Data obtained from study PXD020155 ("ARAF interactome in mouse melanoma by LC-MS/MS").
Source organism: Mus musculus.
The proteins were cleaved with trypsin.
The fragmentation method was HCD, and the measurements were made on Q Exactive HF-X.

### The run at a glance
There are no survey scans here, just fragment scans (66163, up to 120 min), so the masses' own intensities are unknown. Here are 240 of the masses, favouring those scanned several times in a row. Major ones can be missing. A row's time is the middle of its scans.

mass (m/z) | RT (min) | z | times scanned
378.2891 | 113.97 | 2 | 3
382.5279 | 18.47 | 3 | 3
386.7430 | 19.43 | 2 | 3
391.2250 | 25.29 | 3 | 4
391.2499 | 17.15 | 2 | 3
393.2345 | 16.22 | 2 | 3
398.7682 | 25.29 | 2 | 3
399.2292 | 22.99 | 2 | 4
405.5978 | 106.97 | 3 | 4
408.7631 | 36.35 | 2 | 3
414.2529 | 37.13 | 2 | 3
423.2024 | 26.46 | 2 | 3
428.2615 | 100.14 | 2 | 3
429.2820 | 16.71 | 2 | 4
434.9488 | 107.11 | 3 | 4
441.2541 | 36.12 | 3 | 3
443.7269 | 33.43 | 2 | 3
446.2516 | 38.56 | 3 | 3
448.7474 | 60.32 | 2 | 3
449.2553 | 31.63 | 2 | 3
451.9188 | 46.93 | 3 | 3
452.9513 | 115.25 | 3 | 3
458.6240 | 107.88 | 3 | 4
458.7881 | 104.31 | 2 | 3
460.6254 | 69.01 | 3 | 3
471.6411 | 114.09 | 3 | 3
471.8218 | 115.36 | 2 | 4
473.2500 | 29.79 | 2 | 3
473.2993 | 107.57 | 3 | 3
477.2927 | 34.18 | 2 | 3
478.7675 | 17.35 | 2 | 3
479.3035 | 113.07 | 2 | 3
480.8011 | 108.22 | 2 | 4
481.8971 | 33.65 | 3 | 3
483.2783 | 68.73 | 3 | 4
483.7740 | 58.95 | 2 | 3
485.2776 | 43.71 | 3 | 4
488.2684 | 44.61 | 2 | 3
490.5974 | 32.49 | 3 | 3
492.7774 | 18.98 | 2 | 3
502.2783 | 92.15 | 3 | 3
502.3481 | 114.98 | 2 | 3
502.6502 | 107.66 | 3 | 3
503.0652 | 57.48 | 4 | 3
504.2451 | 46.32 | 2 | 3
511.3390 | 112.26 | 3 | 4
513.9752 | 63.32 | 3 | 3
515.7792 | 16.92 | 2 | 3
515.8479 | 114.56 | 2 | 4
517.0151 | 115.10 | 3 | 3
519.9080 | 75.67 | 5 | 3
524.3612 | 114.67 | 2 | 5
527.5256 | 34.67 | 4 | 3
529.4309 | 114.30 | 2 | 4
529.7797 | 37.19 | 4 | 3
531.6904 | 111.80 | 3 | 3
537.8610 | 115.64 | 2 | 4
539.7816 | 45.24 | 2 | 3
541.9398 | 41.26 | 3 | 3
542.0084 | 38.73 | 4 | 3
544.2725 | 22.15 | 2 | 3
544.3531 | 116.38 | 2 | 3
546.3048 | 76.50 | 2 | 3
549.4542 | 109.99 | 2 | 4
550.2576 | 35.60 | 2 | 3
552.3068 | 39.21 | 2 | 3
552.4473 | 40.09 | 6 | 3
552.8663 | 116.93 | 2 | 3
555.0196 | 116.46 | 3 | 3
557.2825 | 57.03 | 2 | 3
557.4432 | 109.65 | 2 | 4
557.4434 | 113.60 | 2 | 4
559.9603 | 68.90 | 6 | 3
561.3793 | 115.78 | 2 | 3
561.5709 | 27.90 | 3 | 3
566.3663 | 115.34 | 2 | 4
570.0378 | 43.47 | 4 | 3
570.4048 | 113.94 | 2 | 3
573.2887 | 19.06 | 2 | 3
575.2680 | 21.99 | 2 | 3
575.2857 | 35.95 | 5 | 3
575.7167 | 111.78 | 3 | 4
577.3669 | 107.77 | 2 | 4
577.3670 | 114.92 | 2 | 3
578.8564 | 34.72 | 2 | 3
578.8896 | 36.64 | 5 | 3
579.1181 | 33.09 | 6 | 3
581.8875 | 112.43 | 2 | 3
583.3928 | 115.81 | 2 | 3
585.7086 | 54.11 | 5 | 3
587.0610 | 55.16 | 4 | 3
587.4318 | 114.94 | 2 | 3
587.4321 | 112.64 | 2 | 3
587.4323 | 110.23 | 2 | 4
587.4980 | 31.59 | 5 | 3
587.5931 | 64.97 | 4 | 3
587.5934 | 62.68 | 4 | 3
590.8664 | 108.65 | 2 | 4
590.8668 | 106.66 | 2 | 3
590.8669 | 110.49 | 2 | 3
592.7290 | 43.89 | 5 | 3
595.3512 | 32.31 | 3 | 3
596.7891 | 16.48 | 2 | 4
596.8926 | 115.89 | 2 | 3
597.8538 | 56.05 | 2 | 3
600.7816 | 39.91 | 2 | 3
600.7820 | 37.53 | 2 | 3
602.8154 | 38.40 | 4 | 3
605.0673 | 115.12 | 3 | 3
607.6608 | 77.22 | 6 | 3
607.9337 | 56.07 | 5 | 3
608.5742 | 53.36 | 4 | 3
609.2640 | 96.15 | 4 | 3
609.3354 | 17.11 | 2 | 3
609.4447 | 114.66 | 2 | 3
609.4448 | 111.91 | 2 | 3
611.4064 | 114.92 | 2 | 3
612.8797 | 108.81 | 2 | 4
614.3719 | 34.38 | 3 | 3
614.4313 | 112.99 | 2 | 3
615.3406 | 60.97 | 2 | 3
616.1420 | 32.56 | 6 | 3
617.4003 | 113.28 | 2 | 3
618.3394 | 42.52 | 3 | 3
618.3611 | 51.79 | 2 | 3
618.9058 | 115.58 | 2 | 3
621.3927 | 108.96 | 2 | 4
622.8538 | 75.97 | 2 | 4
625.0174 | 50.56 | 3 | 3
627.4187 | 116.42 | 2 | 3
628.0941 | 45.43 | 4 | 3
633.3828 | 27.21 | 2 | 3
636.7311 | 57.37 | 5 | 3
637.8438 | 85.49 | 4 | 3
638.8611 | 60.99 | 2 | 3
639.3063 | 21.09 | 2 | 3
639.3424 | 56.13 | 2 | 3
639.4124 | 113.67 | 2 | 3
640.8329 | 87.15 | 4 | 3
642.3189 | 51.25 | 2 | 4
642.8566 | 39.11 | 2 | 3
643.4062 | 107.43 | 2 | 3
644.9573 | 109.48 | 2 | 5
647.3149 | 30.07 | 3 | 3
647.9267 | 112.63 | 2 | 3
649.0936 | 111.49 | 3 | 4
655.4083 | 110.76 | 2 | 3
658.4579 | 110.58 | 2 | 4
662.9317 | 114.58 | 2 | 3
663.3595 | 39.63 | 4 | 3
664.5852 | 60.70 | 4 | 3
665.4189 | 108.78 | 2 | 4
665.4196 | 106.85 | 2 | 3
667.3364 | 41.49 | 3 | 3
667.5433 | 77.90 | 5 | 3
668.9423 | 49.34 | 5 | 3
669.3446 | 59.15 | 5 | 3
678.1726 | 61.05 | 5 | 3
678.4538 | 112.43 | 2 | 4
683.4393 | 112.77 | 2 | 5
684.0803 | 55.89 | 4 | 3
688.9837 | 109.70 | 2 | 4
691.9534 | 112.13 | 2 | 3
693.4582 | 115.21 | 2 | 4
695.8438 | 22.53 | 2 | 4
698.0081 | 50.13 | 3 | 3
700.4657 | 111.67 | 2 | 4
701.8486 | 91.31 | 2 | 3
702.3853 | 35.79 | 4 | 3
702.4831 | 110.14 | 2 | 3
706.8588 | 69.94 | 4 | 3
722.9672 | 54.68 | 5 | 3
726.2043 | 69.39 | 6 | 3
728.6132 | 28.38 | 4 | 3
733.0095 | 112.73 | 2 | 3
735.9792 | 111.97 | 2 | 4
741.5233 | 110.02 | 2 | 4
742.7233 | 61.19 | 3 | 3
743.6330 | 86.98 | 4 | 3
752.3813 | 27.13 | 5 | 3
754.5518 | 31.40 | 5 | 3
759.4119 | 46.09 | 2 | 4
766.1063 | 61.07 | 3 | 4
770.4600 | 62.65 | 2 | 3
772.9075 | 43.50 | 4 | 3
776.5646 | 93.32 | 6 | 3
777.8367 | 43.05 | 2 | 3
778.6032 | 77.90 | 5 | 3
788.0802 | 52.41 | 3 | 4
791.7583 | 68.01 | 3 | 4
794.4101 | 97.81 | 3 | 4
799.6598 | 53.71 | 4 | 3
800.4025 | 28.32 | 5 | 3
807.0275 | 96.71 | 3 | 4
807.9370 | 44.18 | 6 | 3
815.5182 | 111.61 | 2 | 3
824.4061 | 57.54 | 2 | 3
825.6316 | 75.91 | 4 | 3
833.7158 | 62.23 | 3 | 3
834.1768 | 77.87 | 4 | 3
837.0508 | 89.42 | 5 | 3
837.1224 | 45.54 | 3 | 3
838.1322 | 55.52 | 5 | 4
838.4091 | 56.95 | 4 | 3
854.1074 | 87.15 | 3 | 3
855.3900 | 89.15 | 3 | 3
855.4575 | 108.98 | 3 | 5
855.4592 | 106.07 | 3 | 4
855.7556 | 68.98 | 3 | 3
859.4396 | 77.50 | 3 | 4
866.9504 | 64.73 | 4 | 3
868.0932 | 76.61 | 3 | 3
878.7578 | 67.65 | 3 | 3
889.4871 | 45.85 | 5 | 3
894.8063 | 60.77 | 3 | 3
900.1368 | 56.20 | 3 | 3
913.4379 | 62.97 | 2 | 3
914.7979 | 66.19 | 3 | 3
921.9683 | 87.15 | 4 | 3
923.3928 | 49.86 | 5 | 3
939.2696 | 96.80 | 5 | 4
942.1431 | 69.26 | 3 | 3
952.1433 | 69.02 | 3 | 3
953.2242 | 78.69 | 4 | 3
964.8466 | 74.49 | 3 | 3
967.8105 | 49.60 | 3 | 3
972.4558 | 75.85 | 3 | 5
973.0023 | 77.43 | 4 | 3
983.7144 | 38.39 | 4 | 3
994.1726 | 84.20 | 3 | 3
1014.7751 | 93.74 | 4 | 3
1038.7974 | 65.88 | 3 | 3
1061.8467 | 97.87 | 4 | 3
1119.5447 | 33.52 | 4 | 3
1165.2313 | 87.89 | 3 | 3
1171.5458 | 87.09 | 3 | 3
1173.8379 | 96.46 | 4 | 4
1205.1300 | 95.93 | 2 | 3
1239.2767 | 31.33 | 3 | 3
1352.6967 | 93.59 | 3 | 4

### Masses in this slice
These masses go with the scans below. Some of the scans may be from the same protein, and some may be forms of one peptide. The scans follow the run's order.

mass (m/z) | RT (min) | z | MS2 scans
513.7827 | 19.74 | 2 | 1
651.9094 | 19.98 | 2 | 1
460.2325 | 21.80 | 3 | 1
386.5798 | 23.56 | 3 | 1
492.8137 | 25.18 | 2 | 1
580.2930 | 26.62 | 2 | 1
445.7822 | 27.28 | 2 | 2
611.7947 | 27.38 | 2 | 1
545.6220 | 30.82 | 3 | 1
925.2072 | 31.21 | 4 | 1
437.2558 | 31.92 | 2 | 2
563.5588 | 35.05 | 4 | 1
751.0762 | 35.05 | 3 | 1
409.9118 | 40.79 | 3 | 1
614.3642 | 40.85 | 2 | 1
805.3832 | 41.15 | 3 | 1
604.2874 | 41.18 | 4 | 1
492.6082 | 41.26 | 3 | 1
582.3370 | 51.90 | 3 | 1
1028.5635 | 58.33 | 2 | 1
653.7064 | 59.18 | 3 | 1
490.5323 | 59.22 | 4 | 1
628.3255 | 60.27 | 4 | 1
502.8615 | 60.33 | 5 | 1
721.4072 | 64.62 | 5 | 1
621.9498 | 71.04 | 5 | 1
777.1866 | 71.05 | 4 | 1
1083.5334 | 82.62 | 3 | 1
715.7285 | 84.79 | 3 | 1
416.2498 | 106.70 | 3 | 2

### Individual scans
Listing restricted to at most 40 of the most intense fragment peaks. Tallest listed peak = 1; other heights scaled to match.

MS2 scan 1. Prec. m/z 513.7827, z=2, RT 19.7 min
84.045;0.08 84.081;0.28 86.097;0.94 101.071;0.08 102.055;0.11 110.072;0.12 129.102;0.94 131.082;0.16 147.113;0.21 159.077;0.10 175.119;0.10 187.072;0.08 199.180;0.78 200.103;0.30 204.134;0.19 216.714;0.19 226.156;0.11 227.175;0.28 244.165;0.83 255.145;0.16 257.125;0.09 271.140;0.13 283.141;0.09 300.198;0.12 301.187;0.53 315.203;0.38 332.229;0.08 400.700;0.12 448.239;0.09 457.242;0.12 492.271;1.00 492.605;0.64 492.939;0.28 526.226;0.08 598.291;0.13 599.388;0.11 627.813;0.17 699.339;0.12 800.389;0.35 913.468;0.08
Potential peptides:
  ILTTGHEAGK (confidence 0.99)
Protein: General transcription factor II-I repeat domain-containing protein 1 (Gtf2ird1, Q9JI57)
Interpreted peaks:
Imm-L/I	86.10
y1-H2O	129.10
a2	199.18
y8	800.39
Imm-K-NH3	84.08
b2	227.18
y1	147.11
y2	204.13
y6	598.29
y5²⁺	271.14
y9²⁺	457.24
Imm-H	110.07
y7	699.34
y8²⁺	400.70
Imm-E	102.06
y9-H2O²⁺	448.24
Imm-E-H2O	84.05
y9	913.47

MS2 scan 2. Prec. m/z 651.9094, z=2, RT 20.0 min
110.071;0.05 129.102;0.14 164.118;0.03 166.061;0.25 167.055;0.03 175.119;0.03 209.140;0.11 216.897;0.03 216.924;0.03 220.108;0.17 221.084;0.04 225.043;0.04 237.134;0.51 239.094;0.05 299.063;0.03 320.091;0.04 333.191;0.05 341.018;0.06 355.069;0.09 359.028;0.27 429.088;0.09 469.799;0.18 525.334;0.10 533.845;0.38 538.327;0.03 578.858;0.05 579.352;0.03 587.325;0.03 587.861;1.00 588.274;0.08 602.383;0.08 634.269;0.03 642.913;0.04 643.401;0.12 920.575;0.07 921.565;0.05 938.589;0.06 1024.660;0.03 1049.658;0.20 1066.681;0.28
Potential peptides:
  VHPAVVIRQRK (confidence 0.90)
Protein: Large ribosomal subunit protein uL14 (Rpl23, P62830)
Interpreted peaks:
b2	237.13
y9²⁺	533.85
y9	1066.68
y9-NH3	1049.66
y1-H2O	129.10
p-NH3²⁺	643.40
a2	209.14
y9-NH3²⁺	525.33
y10²⁺	602.38
b10²⁺	578.86
Imm-H	110.07
p-H2O²⁺	642.91

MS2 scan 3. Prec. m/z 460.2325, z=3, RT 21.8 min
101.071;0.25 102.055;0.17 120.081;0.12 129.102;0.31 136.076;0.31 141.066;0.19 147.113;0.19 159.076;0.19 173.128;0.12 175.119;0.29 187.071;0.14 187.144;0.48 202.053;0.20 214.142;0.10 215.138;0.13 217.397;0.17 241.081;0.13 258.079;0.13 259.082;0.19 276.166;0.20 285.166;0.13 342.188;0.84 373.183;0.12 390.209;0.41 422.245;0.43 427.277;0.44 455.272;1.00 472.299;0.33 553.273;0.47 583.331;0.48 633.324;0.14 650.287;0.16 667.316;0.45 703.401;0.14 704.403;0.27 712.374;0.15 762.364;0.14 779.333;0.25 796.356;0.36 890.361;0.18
Potential peptides:
  RQGLQENYNTR (confidence 0.99)
Protein: General transcription factor II-I repeat domain-containing protein 1 (Gtf2ird1, Q9JI57)
Interpreted peaks:
b4	455.27
b3	342.19
b5	583.33
y4	553.27
y5	667.32
a4	427.28
y3	390.21
y6	796.36
Imm-Y	136.08
y1	175.12
y6-NH3	779.33
Imm-Q	101.07
y2	276.17
Imm-E	102.06
y5-NH3	650.29
b6	712.37
b2	285.17
y3-NH3	373.18

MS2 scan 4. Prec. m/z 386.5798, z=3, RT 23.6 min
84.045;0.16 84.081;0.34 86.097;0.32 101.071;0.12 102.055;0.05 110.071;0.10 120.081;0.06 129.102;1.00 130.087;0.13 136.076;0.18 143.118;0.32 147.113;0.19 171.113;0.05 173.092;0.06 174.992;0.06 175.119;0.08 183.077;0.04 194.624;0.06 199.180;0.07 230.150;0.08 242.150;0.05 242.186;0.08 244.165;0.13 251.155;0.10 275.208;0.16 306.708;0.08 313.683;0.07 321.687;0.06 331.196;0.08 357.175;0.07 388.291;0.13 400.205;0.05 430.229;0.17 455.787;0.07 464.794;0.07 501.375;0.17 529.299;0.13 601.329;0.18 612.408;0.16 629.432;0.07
Potential peptides:
  TKEAVQLLKK (confidence 0.99)
Protein: Large ribosomal subunit protein uL4 (Rpl4, Q9D8E6)
Interpreted peaks:
y1-H2O	129.10
Imm-K-NH3	84.08
Imm-L/I	86.10
y1	147.11
y4	501.38
b4	430.23
y2	275.21
Imm-E-H2O	84.05
y5-NH3	612.41
y1-NH3	130.09
y3	388.29
b5	529.30
Imm-Q	101.07
a3	331.20
y5-NH3²⁺	306.71
b2	230.15
y5	629.43
y8-H2O²⁺	455.79
y8²⁺	464.79
Imm-E	102.06

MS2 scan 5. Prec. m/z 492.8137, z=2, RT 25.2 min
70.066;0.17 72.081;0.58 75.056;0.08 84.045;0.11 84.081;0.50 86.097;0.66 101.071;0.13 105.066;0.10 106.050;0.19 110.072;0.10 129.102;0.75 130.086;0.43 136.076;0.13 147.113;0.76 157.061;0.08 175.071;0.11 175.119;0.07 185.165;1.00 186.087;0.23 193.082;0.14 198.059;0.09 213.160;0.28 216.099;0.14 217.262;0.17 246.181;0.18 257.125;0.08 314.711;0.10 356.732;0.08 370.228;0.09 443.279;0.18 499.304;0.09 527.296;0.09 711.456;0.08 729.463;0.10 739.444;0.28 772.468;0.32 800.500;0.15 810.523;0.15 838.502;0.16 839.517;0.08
Potential peptides:
  VILREQVK (confidence 0.98)
Protein: General transcription factor II-I repeat domain-containing protein 1 (Gtf2ird1, Q9JI57)
Interpreted peaks:
a2	185.17
y1	147.11
y1-H2O	129.10
Imm-L/I	86.10
Imm-V	72.08
Imm-K-NH3	84.08
y1-NH3	130.09
y6	772.47
b6	739.44
b2	213.16
y7²⁺	443.28
y2	246.18
Imm-Q	101.07
Imm-E-H2O	84.05
internal-LREQ	527.30
b6²⁺	370.23
a6	711.46

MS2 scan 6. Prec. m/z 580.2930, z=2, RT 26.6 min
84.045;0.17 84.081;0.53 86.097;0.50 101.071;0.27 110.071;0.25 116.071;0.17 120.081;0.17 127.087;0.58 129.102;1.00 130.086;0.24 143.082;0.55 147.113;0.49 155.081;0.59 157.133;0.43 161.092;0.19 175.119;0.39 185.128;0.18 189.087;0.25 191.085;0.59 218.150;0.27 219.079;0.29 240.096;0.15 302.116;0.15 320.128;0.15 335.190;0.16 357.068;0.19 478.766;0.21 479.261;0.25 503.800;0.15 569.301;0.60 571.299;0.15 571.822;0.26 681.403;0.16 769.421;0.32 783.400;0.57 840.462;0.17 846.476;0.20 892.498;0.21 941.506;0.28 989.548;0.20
Potential peptides:
  SMTASLPHSTK (confidence 0.99)
Protein: Macrophage scavenger receptor types I and II (Msr1, Q3U2C3)
Interpreted peaks:
y1-H2O	129.10
y5	569.30
a2	191.09
Imm-K-NH3	84.08
Imm-L/I	86.10
y1	147.11
y7	769.42
b2	219.08
y9	941.51
Imm-H	110.07
y1-NH3	130.09
y8	840.46
y3	335.19
b3-H2O	302.12
b3	320.13

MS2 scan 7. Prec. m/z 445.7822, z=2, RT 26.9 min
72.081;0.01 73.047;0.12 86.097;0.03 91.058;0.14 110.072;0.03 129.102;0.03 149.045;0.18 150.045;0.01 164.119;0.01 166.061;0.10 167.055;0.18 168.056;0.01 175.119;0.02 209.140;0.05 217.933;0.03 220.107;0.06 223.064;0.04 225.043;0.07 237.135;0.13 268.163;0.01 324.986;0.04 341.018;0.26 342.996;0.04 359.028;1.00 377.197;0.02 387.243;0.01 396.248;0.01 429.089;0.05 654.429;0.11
Against scan 2, this peptide measures about 412.25 Da lighter. The peaks in common include that scan's b2. Moved by the same mass, divided by the ion's charge: scan 2's y9 to 654.43 (y6 here), y10²⁺ to 396.25 (y7²⁺ here).
Potential peptides:
  VHPAVVIR (confidence 0.90)
Protein: Large ribosomal subunit protein uL14 (Rpl23, P62830)
Interpreted peaks:
b2	237.14
y6	654.43
a2	209.14
Imm-H	110.07
Imm-L/I	86.10
y1	175.12
y7²⁺	396.25
Imm-V	72.08

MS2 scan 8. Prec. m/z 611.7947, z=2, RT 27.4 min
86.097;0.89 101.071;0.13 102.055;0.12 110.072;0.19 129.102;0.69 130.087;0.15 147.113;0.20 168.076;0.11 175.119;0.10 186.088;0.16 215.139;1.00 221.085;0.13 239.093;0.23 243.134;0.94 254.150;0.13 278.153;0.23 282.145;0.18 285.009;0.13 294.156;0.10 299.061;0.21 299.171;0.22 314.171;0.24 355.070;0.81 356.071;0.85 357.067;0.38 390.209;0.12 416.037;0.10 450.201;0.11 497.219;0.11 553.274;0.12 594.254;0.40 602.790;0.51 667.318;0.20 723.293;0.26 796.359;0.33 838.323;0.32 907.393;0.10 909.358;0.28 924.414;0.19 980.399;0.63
Against scan 3, the neutral mass is about 156.10 Da lighter. The peaks in common include that scan's y1, y3, y4, y5 and y6. Moved by the same mass: that scan's b3 to 186.09 (b2 here), b4 to 299.17 (b3 here).
Potential peptides:
  QGLQENYNTR (confidence 0.99)
Protein: General transcription factor II-I repeat domain-containing protein 1 (Gtf2ird1, Q9JI57)
Interpreted peaks:
Imm-L/I	86.10
p-H2O²⁺	602.79
y6	796.36
b3	299.17
y5	667.32
y7	924.41
b3-NH3	282.15
b2	186.09
a1	101.07
y3	390.21
y4	553.27
Imm-E	102.06
b2-H2O	168.08
y1	175.12
y7-NH3	907.39

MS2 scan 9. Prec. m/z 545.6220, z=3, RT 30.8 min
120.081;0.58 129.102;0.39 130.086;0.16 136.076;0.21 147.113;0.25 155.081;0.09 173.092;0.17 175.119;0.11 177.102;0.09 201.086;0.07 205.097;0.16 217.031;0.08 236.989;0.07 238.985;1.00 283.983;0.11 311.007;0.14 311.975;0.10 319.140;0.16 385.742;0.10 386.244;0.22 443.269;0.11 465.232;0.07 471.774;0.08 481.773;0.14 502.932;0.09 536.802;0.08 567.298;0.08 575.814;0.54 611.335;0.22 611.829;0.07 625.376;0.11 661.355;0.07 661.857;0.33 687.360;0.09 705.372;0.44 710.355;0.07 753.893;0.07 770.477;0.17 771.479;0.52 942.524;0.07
Potential peptides:
  AGPSTAPGTGRHWALR (confidence 0.90)
Protein: General transcription factor II-I repeat domain-containing protein 1 (Gtf2ird1, Q9JI57)
Interpreted peaks:
y10²⁺	575.81
y13²⁺	705.37
y12²⁺	661.86
y11²⁺	611.34
y1	175.12
y14³⁺	502.93
y10-NH3²⁺	567.30
y14²⁺	753.89

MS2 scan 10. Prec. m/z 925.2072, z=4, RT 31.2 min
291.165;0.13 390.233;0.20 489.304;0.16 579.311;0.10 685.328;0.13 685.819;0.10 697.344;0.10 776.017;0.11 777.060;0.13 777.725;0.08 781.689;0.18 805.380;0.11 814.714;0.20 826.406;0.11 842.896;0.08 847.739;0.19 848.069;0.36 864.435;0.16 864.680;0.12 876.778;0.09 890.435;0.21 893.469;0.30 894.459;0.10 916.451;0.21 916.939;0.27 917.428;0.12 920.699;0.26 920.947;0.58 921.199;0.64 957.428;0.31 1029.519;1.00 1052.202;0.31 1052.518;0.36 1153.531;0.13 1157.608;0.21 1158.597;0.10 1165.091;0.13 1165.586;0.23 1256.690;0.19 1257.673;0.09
Potential peptides: no confident match

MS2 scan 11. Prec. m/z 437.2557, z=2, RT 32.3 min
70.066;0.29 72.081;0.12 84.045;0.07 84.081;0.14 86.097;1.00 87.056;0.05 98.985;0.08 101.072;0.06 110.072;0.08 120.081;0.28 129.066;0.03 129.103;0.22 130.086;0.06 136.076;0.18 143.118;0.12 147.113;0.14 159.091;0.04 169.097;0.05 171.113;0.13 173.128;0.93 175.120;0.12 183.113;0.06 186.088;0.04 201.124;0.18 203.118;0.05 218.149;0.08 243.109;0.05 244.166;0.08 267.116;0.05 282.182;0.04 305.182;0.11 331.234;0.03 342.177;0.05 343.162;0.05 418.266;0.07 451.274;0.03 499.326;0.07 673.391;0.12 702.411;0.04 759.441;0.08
Potential peptides:
  QVIDSLAK (confidence 0.98)
Protein: Olfactory receptor 5H19 (Or5h19, Q8VEX6)
Interpreted peaks:
Imm-L/I	86.10
y1-H2O	129.10
y2-NH3	201.12
Imm-K-NH3	84.08
y1	147.11
Imm-V	72.08
y2	218.15
y4	418.27
Imm-Q-NH3	84.05
a1	101.07
y1-NH3	130.09
y3	331.23

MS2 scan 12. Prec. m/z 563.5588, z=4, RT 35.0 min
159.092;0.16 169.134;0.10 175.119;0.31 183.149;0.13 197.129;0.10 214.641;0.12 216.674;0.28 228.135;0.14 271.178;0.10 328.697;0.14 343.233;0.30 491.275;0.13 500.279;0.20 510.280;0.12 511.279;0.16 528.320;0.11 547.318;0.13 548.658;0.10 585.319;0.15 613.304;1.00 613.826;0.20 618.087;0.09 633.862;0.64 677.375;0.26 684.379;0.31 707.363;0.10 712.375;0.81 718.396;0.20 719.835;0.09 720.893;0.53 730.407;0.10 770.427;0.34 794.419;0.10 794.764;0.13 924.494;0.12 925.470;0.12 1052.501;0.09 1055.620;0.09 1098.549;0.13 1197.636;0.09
Potential peptides:
  RPTSNGVVSSPNSTSRPALPVK (confidence 0.90)
Protein: SUZ RNA-binding domain-containing (Szrd1, Q6NXN1)
Interpreted peaks:
b6	613.30
b7	712.38
y12²⁺	633.86
y14²⁺	720.89
y15²⁺	770.43
a7	684.38
y3	343.23
y13²⁺	677.38
y10²⁺	528.32
b8-NH3	794.42
internal-PV-CO	169.13
internal-PV	197.13
y10	1055.62

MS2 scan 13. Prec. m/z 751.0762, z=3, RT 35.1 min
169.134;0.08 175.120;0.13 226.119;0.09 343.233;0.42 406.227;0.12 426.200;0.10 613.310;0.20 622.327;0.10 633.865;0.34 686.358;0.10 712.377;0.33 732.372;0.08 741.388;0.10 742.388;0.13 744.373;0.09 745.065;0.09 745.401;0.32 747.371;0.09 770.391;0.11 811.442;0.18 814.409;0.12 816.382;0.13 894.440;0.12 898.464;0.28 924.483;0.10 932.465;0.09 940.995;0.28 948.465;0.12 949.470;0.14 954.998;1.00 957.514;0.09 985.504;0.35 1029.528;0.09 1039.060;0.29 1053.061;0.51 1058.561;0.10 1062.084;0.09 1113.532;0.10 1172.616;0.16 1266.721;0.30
Same neutral mass as scan 12, at another charge and at about the same time. Recurring here: scan 12's b6, b7, y3 and y12²⁺.
Potential peptides:
  RPTSNGVVSSPNSTSRPALPVK (confidence 0.90)
Protein: SUZ RNA-binding domain-containing (Szrd1, Q6NXN1)
Interpreted peaks:
b19²⁺	955.00
b21²⁺	1053.06
y3	343.23
b10	985.50
y12²⁺	633.87
b7	712.38
p-NH3³⁺	745.40
y12	1266.72
y21-H2O²⁺	1039.06
b9	898.46
b6	613.31
b8	811.44
b8²⁺	406.23
b16²⁺	814.41
a10	957.51
p-H2O³⁺	745.07

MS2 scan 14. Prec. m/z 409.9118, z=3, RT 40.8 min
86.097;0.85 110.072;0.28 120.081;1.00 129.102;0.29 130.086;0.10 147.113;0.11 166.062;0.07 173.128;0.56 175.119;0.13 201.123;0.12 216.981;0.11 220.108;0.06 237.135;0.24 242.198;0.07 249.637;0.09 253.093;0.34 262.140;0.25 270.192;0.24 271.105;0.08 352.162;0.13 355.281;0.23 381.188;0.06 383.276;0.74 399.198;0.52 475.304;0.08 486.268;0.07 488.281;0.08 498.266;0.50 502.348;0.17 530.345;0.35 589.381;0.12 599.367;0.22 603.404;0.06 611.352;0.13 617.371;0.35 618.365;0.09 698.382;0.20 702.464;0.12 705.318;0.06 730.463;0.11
Potential peptides:
  RILFSIVHDK (confidence 0.99)
Protein: General transcription factor II-I repeat domain-containing protein 1 (Gtf2ird1, Q9JI57)
Interpreted peaks:
Imm-F	120.08
Imm-L/I	86.10
b3	383.28
internal-SI-CO	173.13
y3	399.20
y4	498.27
b4	530.35
b5	617.37
internal-HD	253.09
y1-H2O	129.10
Imm-H	110.07
y2	262.14
internal-VH	237.14
b2	270.19
a3	355.28
b5-H2O	599.37
y6	698.38
a4	502.35
y5	611.35
internal-VHD	352.16
a5	589.38
internal-SI	201.12
a6	702.46
y1	147.11
b6	730.46
y1-NH3	130.09
y4²⁺	249.64
a2	242.20
y3-H2O	381.19

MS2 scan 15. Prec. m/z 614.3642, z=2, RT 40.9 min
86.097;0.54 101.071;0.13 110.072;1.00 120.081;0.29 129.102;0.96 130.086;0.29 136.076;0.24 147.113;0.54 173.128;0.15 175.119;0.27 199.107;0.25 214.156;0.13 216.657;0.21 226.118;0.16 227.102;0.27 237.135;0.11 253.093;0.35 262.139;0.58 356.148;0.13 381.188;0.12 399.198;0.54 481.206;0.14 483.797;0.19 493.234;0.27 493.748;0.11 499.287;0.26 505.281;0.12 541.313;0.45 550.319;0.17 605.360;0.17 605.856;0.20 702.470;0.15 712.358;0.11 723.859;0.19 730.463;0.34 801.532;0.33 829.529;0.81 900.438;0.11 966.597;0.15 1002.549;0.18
Same neutral mass as scan 14, in a different charge state and at about the same time. Recurring here: that scan's b6, y1, y2 and y3.
Potential peptides:
  RILFSIVHDK (confidence 0.90)
Protein: General transcription factor II-I repeat domain-containing protein 1 (Gtf2ird1, Q9JI57)
Interpreted peaks:
Imm-H	110.07
y1-H2O	129.10
b7	829.53
y2	262.14
y3	399.20
y1	147.11
Imm-L/I	86.10
b9²⁺	541.31
internal-HD	253.09
b6	730.46
a7	801.53
Imm-F	120.08
y1-NH3	130.09
p-NH3²⁺	605.86
b8²⁺	483.80
p-H2O²⁺	605.36
b8	966.60
a6	702.47
y3-H2O	381.19
internal-VH	237.14

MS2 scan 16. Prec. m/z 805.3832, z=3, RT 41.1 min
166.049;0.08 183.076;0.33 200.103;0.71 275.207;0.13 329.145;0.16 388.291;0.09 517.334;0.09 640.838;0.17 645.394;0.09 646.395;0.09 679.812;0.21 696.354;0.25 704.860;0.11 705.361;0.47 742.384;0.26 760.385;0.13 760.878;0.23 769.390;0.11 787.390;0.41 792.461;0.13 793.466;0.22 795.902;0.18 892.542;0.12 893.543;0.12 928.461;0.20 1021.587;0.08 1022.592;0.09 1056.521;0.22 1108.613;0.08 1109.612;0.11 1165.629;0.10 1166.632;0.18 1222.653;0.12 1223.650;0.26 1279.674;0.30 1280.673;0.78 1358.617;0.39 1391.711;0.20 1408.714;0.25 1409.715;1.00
Potential peptides:
  RLQQDTWQPDEDDANRLGEK (confidence 0.60)
Protein: General transcription factor II-I repeat domain-containing protein 1 (Gtf2ird1, Q9JI57), if the peptide is right
Interpreted peaks:
y12	1358.62
b6	742.38
b8	1056.52
y12²⁺	679.81
b7	928.46

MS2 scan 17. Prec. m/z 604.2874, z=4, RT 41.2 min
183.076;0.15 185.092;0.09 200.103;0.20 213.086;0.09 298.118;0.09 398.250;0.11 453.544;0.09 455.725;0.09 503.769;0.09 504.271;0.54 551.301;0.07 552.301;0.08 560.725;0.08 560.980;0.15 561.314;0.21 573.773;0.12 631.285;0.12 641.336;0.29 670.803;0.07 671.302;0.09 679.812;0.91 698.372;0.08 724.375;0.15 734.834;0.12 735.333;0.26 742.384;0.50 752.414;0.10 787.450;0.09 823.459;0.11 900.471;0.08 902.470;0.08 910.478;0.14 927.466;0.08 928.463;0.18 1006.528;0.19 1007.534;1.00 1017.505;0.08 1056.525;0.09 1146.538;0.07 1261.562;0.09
Potential peptides:
  RLQQDTWQPDEDDANRLGEK (confidence 0.99)
Protein: General transcription factor II-I repeat domain-containing protein 1 (Gtf2ird1, Q9JI57)
Interpreted peaks:
y12²⁺	679.81
b6	742.38
b5	641.34
y13-NH3²⁺	735.33
b7	928.46
b6-H2O	724.38
y10²⁺	573.77
y13-H2O²⁺	734.83
y11²⁺	631.29
b3	398.25
y12³⁺	453.54
y7	787.45
y11	1261.56
internal-PD	213.09
internal-PD-CO	185.09
y12-NH3²⁺	671.30
b8	1056.53
b7-H2O²⁺	455.73
y8	902.47
a7	900.47
y9	1017.51
y10	1146.54
y12-H2O²⁺	670.80

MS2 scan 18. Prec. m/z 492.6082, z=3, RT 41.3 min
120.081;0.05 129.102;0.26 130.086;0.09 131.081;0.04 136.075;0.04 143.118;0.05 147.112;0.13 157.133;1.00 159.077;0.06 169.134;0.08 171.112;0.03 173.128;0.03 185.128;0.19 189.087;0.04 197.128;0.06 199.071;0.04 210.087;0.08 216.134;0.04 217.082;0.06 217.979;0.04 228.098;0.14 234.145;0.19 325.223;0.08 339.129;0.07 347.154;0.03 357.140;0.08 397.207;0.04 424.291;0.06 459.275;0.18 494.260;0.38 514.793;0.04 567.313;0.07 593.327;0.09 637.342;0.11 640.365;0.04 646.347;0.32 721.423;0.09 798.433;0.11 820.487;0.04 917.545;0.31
Potential peptides:
  AIGTSEPVKVPYSK (confidence 0.99)
Protein: General transcription factor II-I repeat domain-containing protein 1 (Gtf2ird1, Q9JI57)
Interpreted peaks:
a2	157.13
y4	494.26
y12²⁺	646.35
y8	917.55
y1-H2O	129.10
b2	185.13
y2	234.15
y8²⁺	459.28
y1	147.11
y12-H2O²⁺	637.34
y1-NH3	130.09
y6	721.42
y5	593.33
internal-PVK	325.22
internal-PV-CO	169.13
y10²⁺	567.31
internal-SE	217.08
internal-PVKV	424.29
internal-PV	197.13
internal-GT	159.08
internal-IG-CO	143.12
internal-GT-CO	131.08
y2-H2O	216.13
internal-TS	189.09
Imm-Y	136.08
y3	397.21
y9-H2O²⁺	514.79
internal-SE-H2O	199.07
y7	820.49
internal-IG	171.11

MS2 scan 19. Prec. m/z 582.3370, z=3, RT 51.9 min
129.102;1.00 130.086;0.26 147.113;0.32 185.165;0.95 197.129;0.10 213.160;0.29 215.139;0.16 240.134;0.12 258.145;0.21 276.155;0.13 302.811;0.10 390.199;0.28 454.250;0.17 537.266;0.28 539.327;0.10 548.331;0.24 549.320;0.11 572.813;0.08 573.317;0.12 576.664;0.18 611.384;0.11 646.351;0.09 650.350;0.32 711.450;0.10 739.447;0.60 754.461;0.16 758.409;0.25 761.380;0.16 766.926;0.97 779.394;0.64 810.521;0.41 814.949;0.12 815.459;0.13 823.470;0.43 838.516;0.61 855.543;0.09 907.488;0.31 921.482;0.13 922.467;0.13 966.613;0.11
Compared with scan 5, this peptide measures about 760.38 Da heavier. Shared peaks include that scan's b2, b6 and y1. Shifted by that mass, divided by the ion's charge: scan 5's y7²⁺ to 823.47 (y13²⁺ here).
Potential peptides:
  VILREQVKELFNEK (confidence 0.99)
Protein: General transcription factor II-I repeat domain-containing protein 1 (Gtf2ird1, Q9JI57)
Interpreted peaks:
y1-H2O	129.10
y12²⁺	766.93
a2	185.17
y6	779.39
b7	838.52
b6	739.45
y13²⁺	823.47
a7	810.52
y1	147.11
y5	650.35
y7	907.49
b2	213.16
y3	390.20
y4	537.27
y1-NH3	130.09
y12-NH3²⁺	758.41
b9²⁺	548.33
y2-H2O	258.15
p-NH3³⁺	576.66
y7²⁺	454.25
y6-H2O	761.38
y2	276.16
y13-NH3²⁺	814.95
b8	966.61
b5	611.38
a6	711.45
b9-H2O²⁺	539.33

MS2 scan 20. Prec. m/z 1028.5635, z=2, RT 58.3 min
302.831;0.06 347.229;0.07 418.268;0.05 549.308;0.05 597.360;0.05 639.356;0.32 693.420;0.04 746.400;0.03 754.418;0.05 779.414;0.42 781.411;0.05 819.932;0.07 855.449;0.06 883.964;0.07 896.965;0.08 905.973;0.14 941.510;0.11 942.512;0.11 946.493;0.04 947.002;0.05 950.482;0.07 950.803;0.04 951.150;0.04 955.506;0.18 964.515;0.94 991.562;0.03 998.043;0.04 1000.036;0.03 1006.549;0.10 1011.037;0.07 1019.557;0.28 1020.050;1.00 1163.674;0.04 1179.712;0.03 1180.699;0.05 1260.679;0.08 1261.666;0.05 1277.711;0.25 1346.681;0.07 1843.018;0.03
Potential peptides:
  GRLNRLPAAGVGDMVMATVK (confidence 0.99)
Protein: Large ribosomal subunit protein uL14 (Rpl23, P62830)
Interpreted peaks:
p-NH3²⁺	1020.05
y7	779.41
b13²⁺	639.36
p-H2O²⁺	1019.56
b13	1277.71
b19²⁺	955.51
b18²⁺	905.97
b18-H2O²⁺	896.97
b13-NH3	1260.68
y14	1346.68
b16²⁺	819.93
y3	347.23
b17²⁺	855.45
y5	549.31
b5	597.36
b19-NH3²⁺	947.00
b15²⁺	754.42
y4	418.27
b19-H2O²⁺	946.49
b6-NH3	693.42
y19²⁺	1000.04
y18	1843.02

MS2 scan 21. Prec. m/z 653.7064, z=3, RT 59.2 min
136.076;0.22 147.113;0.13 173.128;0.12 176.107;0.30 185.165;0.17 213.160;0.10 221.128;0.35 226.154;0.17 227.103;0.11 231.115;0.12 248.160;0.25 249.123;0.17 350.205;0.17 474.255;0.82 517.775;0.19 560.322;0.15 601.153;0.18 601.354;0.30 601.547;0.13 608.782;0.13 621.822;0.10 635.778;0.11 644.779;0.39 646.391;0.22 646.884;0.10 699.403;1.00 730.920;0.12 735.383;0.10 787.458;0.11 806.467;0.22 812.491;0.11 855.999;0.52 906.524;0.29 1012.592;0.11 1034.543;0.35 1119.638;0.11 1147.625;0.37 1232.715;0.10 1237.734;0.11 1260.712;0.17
Potential peptides:
  FTVTRPFQGLIPKPETK (confidence 0.99)
Protein: General transcription factor II-I repeat domain-containing protein 1 (Gtf2ird1, Q9JI57)
Interpreted peaks:
y6	699.40
y4	474.26
y15²⁺	856.00
b10	1147.63
a2	221.13
b9	1034.54
y16²⁺	906.52
y2	248.16
y14²⁺	806.47
b9²⁺	517.78
y6²⁺	350.21
internal-PK	226.15
b2	249.12
b11	1260.71
y1	147.11
b2-H2O	231.12
a10	1119.64
y7	812.49
internal-PE	227.10
a11	1232.72

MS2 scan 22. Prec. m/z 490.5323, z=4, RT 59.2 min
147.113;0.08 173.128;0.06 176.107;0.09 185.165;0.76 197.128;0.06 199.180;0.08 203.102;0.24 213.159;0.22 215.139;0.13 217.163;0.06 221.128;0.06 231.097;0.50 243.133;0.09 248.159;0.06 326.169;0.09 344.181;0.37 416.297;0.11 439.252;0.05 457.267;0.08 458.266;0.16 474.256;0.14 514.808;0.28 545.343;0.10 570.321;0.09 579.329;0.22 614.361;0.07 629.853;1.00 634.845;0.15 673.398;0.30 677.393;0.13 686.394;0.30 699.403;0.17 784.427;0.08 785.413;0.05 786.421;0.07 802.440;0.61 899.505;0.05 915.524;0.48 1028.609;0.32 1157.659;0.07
Same neutral mass as scan 21, at another charge and at about the same time. The peaks in common include scan 21's y1, y2, y4 and y6.
Potential peptides:
  FTVTRPFQGLIPKPETK (confidence 0.90)
Protein: General transcription factor II-I repeat domain-containing protein 1 (Gtf2ird1, Q9JI57)
Interpreted peaks:
y6	699.40
y4	474.26
y1	147.11
a2	221.13
y2	248.16
Further peaks fit a co-eluting peptide: VLTELLEQERLK (3+), giving b2 213.16, y3 416.30, y4 545.34, y5 673.40, y6 802.44, y7 915.52, y8 1028.61, y9 1157.66

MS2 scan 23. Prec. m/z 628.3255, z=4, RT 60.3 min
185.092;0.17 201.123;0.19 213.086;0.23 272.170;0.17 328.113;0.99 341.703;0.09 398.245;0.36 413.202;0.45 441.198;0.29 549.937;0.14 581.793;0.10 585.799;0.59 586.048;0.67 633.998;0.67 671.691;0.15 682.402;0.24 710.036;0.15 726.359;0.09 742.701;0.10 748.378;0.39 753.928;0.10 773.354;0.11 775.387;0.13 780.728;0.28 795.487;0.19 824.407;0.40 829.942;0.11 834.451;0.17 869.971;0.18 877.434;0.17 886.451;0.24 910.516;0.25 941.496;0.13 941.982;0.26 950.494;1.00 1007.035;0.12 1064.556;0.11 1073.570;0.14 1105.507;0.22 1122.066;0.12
Potential peptides:
  GLPDDIPFRNPNTYDIHRLEK (confidence 0.90)
Protein: General transcription factor II-I repeat domain-containing protein 1 (Gtf2ird1, Q9JI57)
Interpreted peaks:
y15²⁺	950.49
internal-PDD	328.11
y15³⁺	634.00
y19⁴⁺ iso1	586.05
y19⁴⁺	585.80
y18³⁺	748.38
y6²⁺	398.25
internal-LPDD	441.20
y19³⁺	780.73
y15-NH3²⁺	941.98
y7	910.52
y5	682.40
internal-PD	213.09
y6	795.49
internal-PD-CO	185.09
y17³⁺	710.04
y16³⁺	671.69
y8	1073.57
y15-H2O²⁺	941.50
y16²⁺	1007.04
y18²⁺	1122.07
y17²⁺	1064.56
y5²⁺	341.70

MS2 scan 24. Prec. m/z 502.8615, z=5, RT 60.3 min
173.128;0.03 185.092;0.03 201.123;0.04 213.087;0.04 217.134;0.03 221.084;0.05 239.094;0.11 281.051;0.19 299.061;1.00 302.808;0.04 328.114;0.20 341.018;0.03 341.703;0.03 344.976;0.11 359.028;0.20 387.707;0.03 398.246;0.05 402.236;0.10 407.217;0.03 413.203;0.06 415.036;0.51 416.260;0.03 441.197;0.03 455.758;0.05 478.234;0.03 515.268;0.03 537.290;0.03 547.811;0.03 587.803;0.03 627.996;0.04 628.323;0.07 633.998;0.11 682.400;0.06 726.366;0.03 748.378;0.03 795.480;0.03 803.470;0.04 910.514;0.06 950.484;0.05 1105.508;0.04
The same neutral mass as scan 23, at another charge and at about the same time. The peaks in common include that scan's y5, y5²⁺, y6, y6²⁺, y7, y15²⁺, y15³⁺ and y18³⁺.
Potential peptides:
  GLPDDIPFRNPNTYDIHRLEK (confidence 0.90)
Protein: General transcription factor II-I repeat domain-containing protein 1 (Gtf2ird1, Q9JI57)
Interpreted peaks:
y15³⁺	634.00
p⁴⁺	628.32
y5	682.40
y7	910.51
y6²⁺	398.25
y7²⁺	455.76
y15²⁺	950.48
y5²⁺	341.70
y6	795.48
y18³⁺	748.38
y8²⁺	537.29

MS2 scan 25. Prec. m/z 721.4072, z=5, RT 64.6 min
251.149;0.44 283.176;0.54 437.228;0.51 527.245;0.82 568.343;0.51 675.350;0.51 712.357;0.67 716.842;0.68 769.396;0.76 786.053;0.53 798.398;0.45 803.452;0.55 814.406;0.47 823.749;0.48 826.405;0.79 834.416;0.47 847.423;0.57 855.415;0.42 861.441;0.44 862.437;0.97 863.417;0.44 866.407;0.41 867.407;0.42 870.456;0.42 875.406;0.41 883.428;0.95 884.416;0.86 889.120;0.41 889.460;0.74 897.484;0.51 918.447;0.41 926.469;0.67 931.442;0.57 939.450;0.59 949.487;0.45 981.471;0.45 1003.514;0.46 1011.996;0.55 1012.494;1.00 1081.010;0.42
Potential peptides: no peptide assigned

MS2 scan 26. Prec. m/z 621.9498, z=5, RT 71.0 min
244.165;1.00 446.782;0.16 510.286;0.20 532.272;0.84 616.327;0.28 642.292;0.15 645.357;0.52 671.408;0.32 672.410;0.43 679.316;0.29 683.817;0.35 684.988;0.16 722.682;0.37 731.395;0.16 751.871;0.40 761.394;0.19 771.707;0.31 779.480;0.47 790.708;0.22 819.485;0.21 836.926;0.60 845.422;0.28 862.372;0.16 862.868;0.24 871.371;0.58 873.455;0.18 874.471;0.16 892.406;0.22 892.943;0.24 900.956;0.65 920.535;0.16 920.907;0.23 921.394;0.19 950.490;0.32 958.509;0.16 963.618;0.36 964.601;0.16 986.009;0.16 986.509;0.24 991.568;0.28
Potential peptides:
  LLREPGLLAVQGLPEGLAFRRPAEYDPK (confidence 0.60)
Protein: General transcription factor II-I repeat domain-containing protein 1 (Gtf2ird1, Q9JI57), if the peptide is right
Interpreted peaks:
y2	244.17
b7	779.48
b13-NH3²⁺	672.41
b9	963.62
y15²⁺	873.46
y17²⁺	958.51
b8²⁺	446.78

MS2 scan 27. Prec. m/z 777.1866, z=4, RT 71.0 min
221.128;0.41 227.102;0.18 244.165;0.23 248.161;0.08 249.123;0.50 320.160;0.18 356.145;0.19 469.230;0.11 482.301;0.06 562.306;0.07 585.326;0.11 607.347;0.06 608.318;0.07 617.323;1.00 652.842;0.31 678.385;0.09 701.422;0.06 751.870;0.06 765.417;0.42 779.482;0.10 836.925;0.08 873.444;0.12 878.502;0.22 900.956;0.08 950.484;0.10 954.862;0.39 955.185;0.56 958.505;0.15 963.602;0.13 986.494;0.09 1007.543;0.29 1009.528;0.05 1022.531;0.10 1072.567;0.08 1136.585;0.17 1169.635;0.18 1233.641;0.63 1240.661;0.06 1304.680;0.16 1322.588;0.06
Potential peptides:
  LLREPGLLAVQGLPEGLAFRRPAEYDPK (confidence 0.60)
Protein: General transcription factor II-I repeat domain-containing protein 1 (Gtf2ird1, Q9JI57), if the peptide is right
Interpreted peaks:
b26³⁺	954.86
y2	244.17
y17²⁺	958.51
b9	963.60
y15²⁺	873.44
b7	779.48
y18²⁺	1022.53
y23-NH3²⁺	1240.66
b9²⁺	482.30
Further peaks fit a co-eluting peptide: TFAPEEISAM[Oxidation]VLTK (2+), giving y2 248.16, b2 249.12, b3 320.16, y5 607.35, y6 678.39, y7 765.42, y8 878.50, y9 1007.54, y10 1136.59, y11 1233.64, y12 1304.68

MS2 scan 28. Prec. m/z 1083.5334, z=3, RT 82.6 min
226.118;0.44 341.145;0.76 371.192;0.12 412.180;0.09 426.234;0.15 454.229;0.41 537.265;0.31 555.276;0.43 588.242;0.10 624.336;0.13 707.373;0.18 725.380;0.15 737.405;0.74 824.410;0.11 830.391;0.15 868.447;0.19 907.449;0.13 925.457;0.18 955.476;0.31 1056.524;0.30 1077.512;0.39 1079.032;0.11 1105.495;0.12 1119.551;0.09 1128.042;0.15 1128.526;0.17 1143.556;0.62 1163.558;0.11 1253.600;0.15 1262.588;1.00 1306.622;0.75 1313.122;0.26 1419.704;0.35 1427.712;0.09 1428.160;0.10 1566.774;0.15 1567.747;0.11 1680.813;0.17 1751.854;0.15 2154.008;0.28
Potential peptides:
  VAPQDLTPTATPSSMANFLYSTSMPNHTIR (confidence 0.99)
Protein: General transcription factor II-I repeat domain-containing protein 1 (Gtf2ird1, Q9JI57)
Interpreted peaks:
y23²⁺	1262.59
internal-PQD	341.15
y11	1306.62
y6	737.41
y10	1143.56
internal-PQ	226.12
internal-PQDLT	555.28
internal-PQDL	454.23
y19²⁺	1077.51
y12	1419.70
y8	955.48
y9	1056.52
y19	2154.01
y24²⁺	1313.12
y7	868.45
b7-H2O	707.37
y14	1680.81
y15	1751.85
y23-H2O²⁺	1253.60
y20²⁺	1128.04
b7	725.38
y13	1566.77
b6	624.34
internal-TPTA	371.19
y21²⁺	1163.56
internal-PSSMAN	588.24
internal-APQD	412.18

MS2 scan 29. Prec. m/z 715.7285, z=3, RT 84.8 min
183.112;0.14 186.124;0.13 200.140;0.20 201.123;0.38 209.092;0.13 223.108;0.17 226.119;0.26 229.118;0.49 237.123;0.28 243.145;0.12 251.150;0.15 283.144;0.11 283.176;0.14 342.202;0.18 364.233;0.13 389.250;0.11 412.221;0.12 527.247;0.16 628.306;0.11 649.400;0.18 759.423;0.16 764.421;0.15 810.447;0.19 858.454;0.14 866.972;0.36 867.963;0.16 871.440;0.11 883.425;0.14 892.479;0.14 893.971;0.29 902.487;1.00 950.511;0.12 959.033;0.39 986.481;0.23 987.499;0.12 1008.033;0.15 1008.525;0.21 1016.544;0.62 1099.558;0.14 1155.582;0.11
Potential peptides:
  IDIANTLREQVQDLFNKK (confidence 0.99)
Protein: General transcription factor II-I repeat domain-containing protein 1 (Gtf2ird1, Q9JI57)
Interpreted peaks:
y15²⁺	902.49
y17²⁺	1016.54
b2	229.12
y16²⁺	959.03
a2	201.12
y14²⁺	866.97
y15-NH3²⁺	893.97
y5	649.40
b3	342.20
y12²⁺	759.42
y6	764.42
y17-NH3²⁺	1008.03
y7	892.48
y14-NH3²⁺	858.45
y16-NH3²⁺	950.51
internal-NK	243.15
y3	389.25

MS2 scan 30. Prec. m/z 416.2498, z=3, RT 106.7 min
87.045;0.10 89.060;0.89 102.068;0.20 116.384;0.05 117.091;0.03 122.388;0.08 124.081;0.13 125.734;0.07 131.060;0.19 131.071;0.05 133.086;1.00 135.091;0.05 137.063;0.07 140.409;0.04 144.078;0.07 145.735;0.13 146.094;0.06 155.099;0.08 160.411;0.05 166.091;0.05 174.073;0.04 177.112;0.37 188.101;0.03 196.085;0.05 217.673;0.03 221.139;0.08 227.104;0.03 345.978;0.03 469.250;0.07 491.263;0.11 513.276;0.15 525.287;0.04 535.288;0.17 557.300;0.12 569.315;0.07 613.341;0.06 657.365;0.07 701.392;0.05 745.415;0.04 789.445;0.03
Potential peptides: no reliable match

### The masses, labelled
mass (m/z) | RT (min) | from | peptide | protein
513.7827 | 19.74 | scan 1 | ILTTGHEAGK | Gtf2ird1
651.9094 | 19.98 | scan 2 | VHPAVVIRQRK | Rpl23
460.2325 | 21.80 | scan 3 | RQGLQENYNTR | Gtf2ird1
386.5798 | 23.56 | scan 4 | TKEAVQLLKK | Rpl4
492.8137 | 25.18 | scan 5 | VILREQVK | Gtf2ird1
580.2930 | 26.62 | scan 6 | SMTASLPHSTK | Msr1
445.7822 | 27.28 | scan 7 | VHPAVVIR | Rpl23
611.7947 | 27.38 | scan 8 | QGLQENYNTR | Gtf2ird1
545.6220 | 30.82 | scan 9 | AGPSTAPGTGRHWALR | Gtf2ird1
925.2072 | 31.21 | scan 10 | unknown | -
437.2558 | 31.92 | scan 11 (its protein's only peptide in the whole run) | QVIDSLAK | Or5h19 (rests on one peptide)
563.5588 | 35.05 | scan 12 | RPTSNGVVSSPNSTSRPALPVK | Szrd1
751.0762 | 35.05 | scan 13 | RPTSNGVVSSPNSTSRPALPVK | Szrd1
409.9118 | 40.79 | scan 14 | RILFSIVHDK | Gtf2ird1
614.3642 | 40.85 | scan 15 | RILFSIVHDK | Gtf2ird1
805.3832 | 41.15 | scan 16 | RLQQDTWQPDEDDANRLGEK (uncertain) | Gtf2ird1, if the peptide is right
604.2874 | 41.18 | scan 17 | RLQQDTWQPDEDDANRLGEK | Gtf2ird1
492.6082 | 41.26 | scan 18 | AIGTSEPVKVPYSK | Gtf2ird1
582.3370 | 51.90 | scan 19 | VILREQVKELFNEK | Gtf2ird1
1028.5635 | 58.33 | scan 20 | GRLNRLPAAGVGDMVMATVK | Rpl23
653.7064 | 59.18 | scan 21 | FTVTRPFQGLIPKPETK | Gtf2ird1
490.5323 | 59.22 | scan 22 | FTVTRPFQGLIPKPETK | Gtf2ird1
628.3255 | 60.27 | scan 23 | GLPDDIPFRNPNTYDIHRLEK | Gtf2ird1
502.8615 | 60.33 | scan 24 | GLPDDIPFRNPNTYDIHRLEK | Gtf2ird1
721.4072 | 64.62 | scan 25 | unknown | -
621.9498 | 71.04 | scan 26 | LLREPGLLAVQGLPEGLAFRRPAEYDPK (uncertain) | Gtf2ird1, if the peptide is right
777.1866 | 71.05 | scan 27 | LLREPGLLAVQGLPEGLAFRRPAEYDPK (uncertain) | Gtf2ird1, if the peptide is right
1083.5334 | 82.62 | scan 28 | VAPQDLTPTATPSSMANFLYSTSMPNHTIR | Gtf2ird1
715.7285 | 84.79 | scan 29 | IDIANTLREQVQDLFNKK | Gtf2ird1
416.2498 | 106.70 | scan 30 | unknown | -

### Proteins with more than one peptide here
- Scans 1, 3, 5, 8, 9, 14, 15, 17, 18, 19, 21, 22, 23, 24, 28 and 29: 13 peptides of General transcription factor II-I repeat domain-containing protein 1 (Gtf2ird1, Q9JI57). These scans cover residues 239-268, 325-334, 580-593, 670-680, 684-701, 760-786, 792-825, 854-874 and 1071-1086 of its 1104 residues. Scans 16, 26 and 27 may belong here too.
- Scans 2, 7 and 20: 3 peptides of Large ribosomal subunit protein uL14 (Rpl23, P62830). These scans cover residues 47-66 and 76-86 of its 140 residues.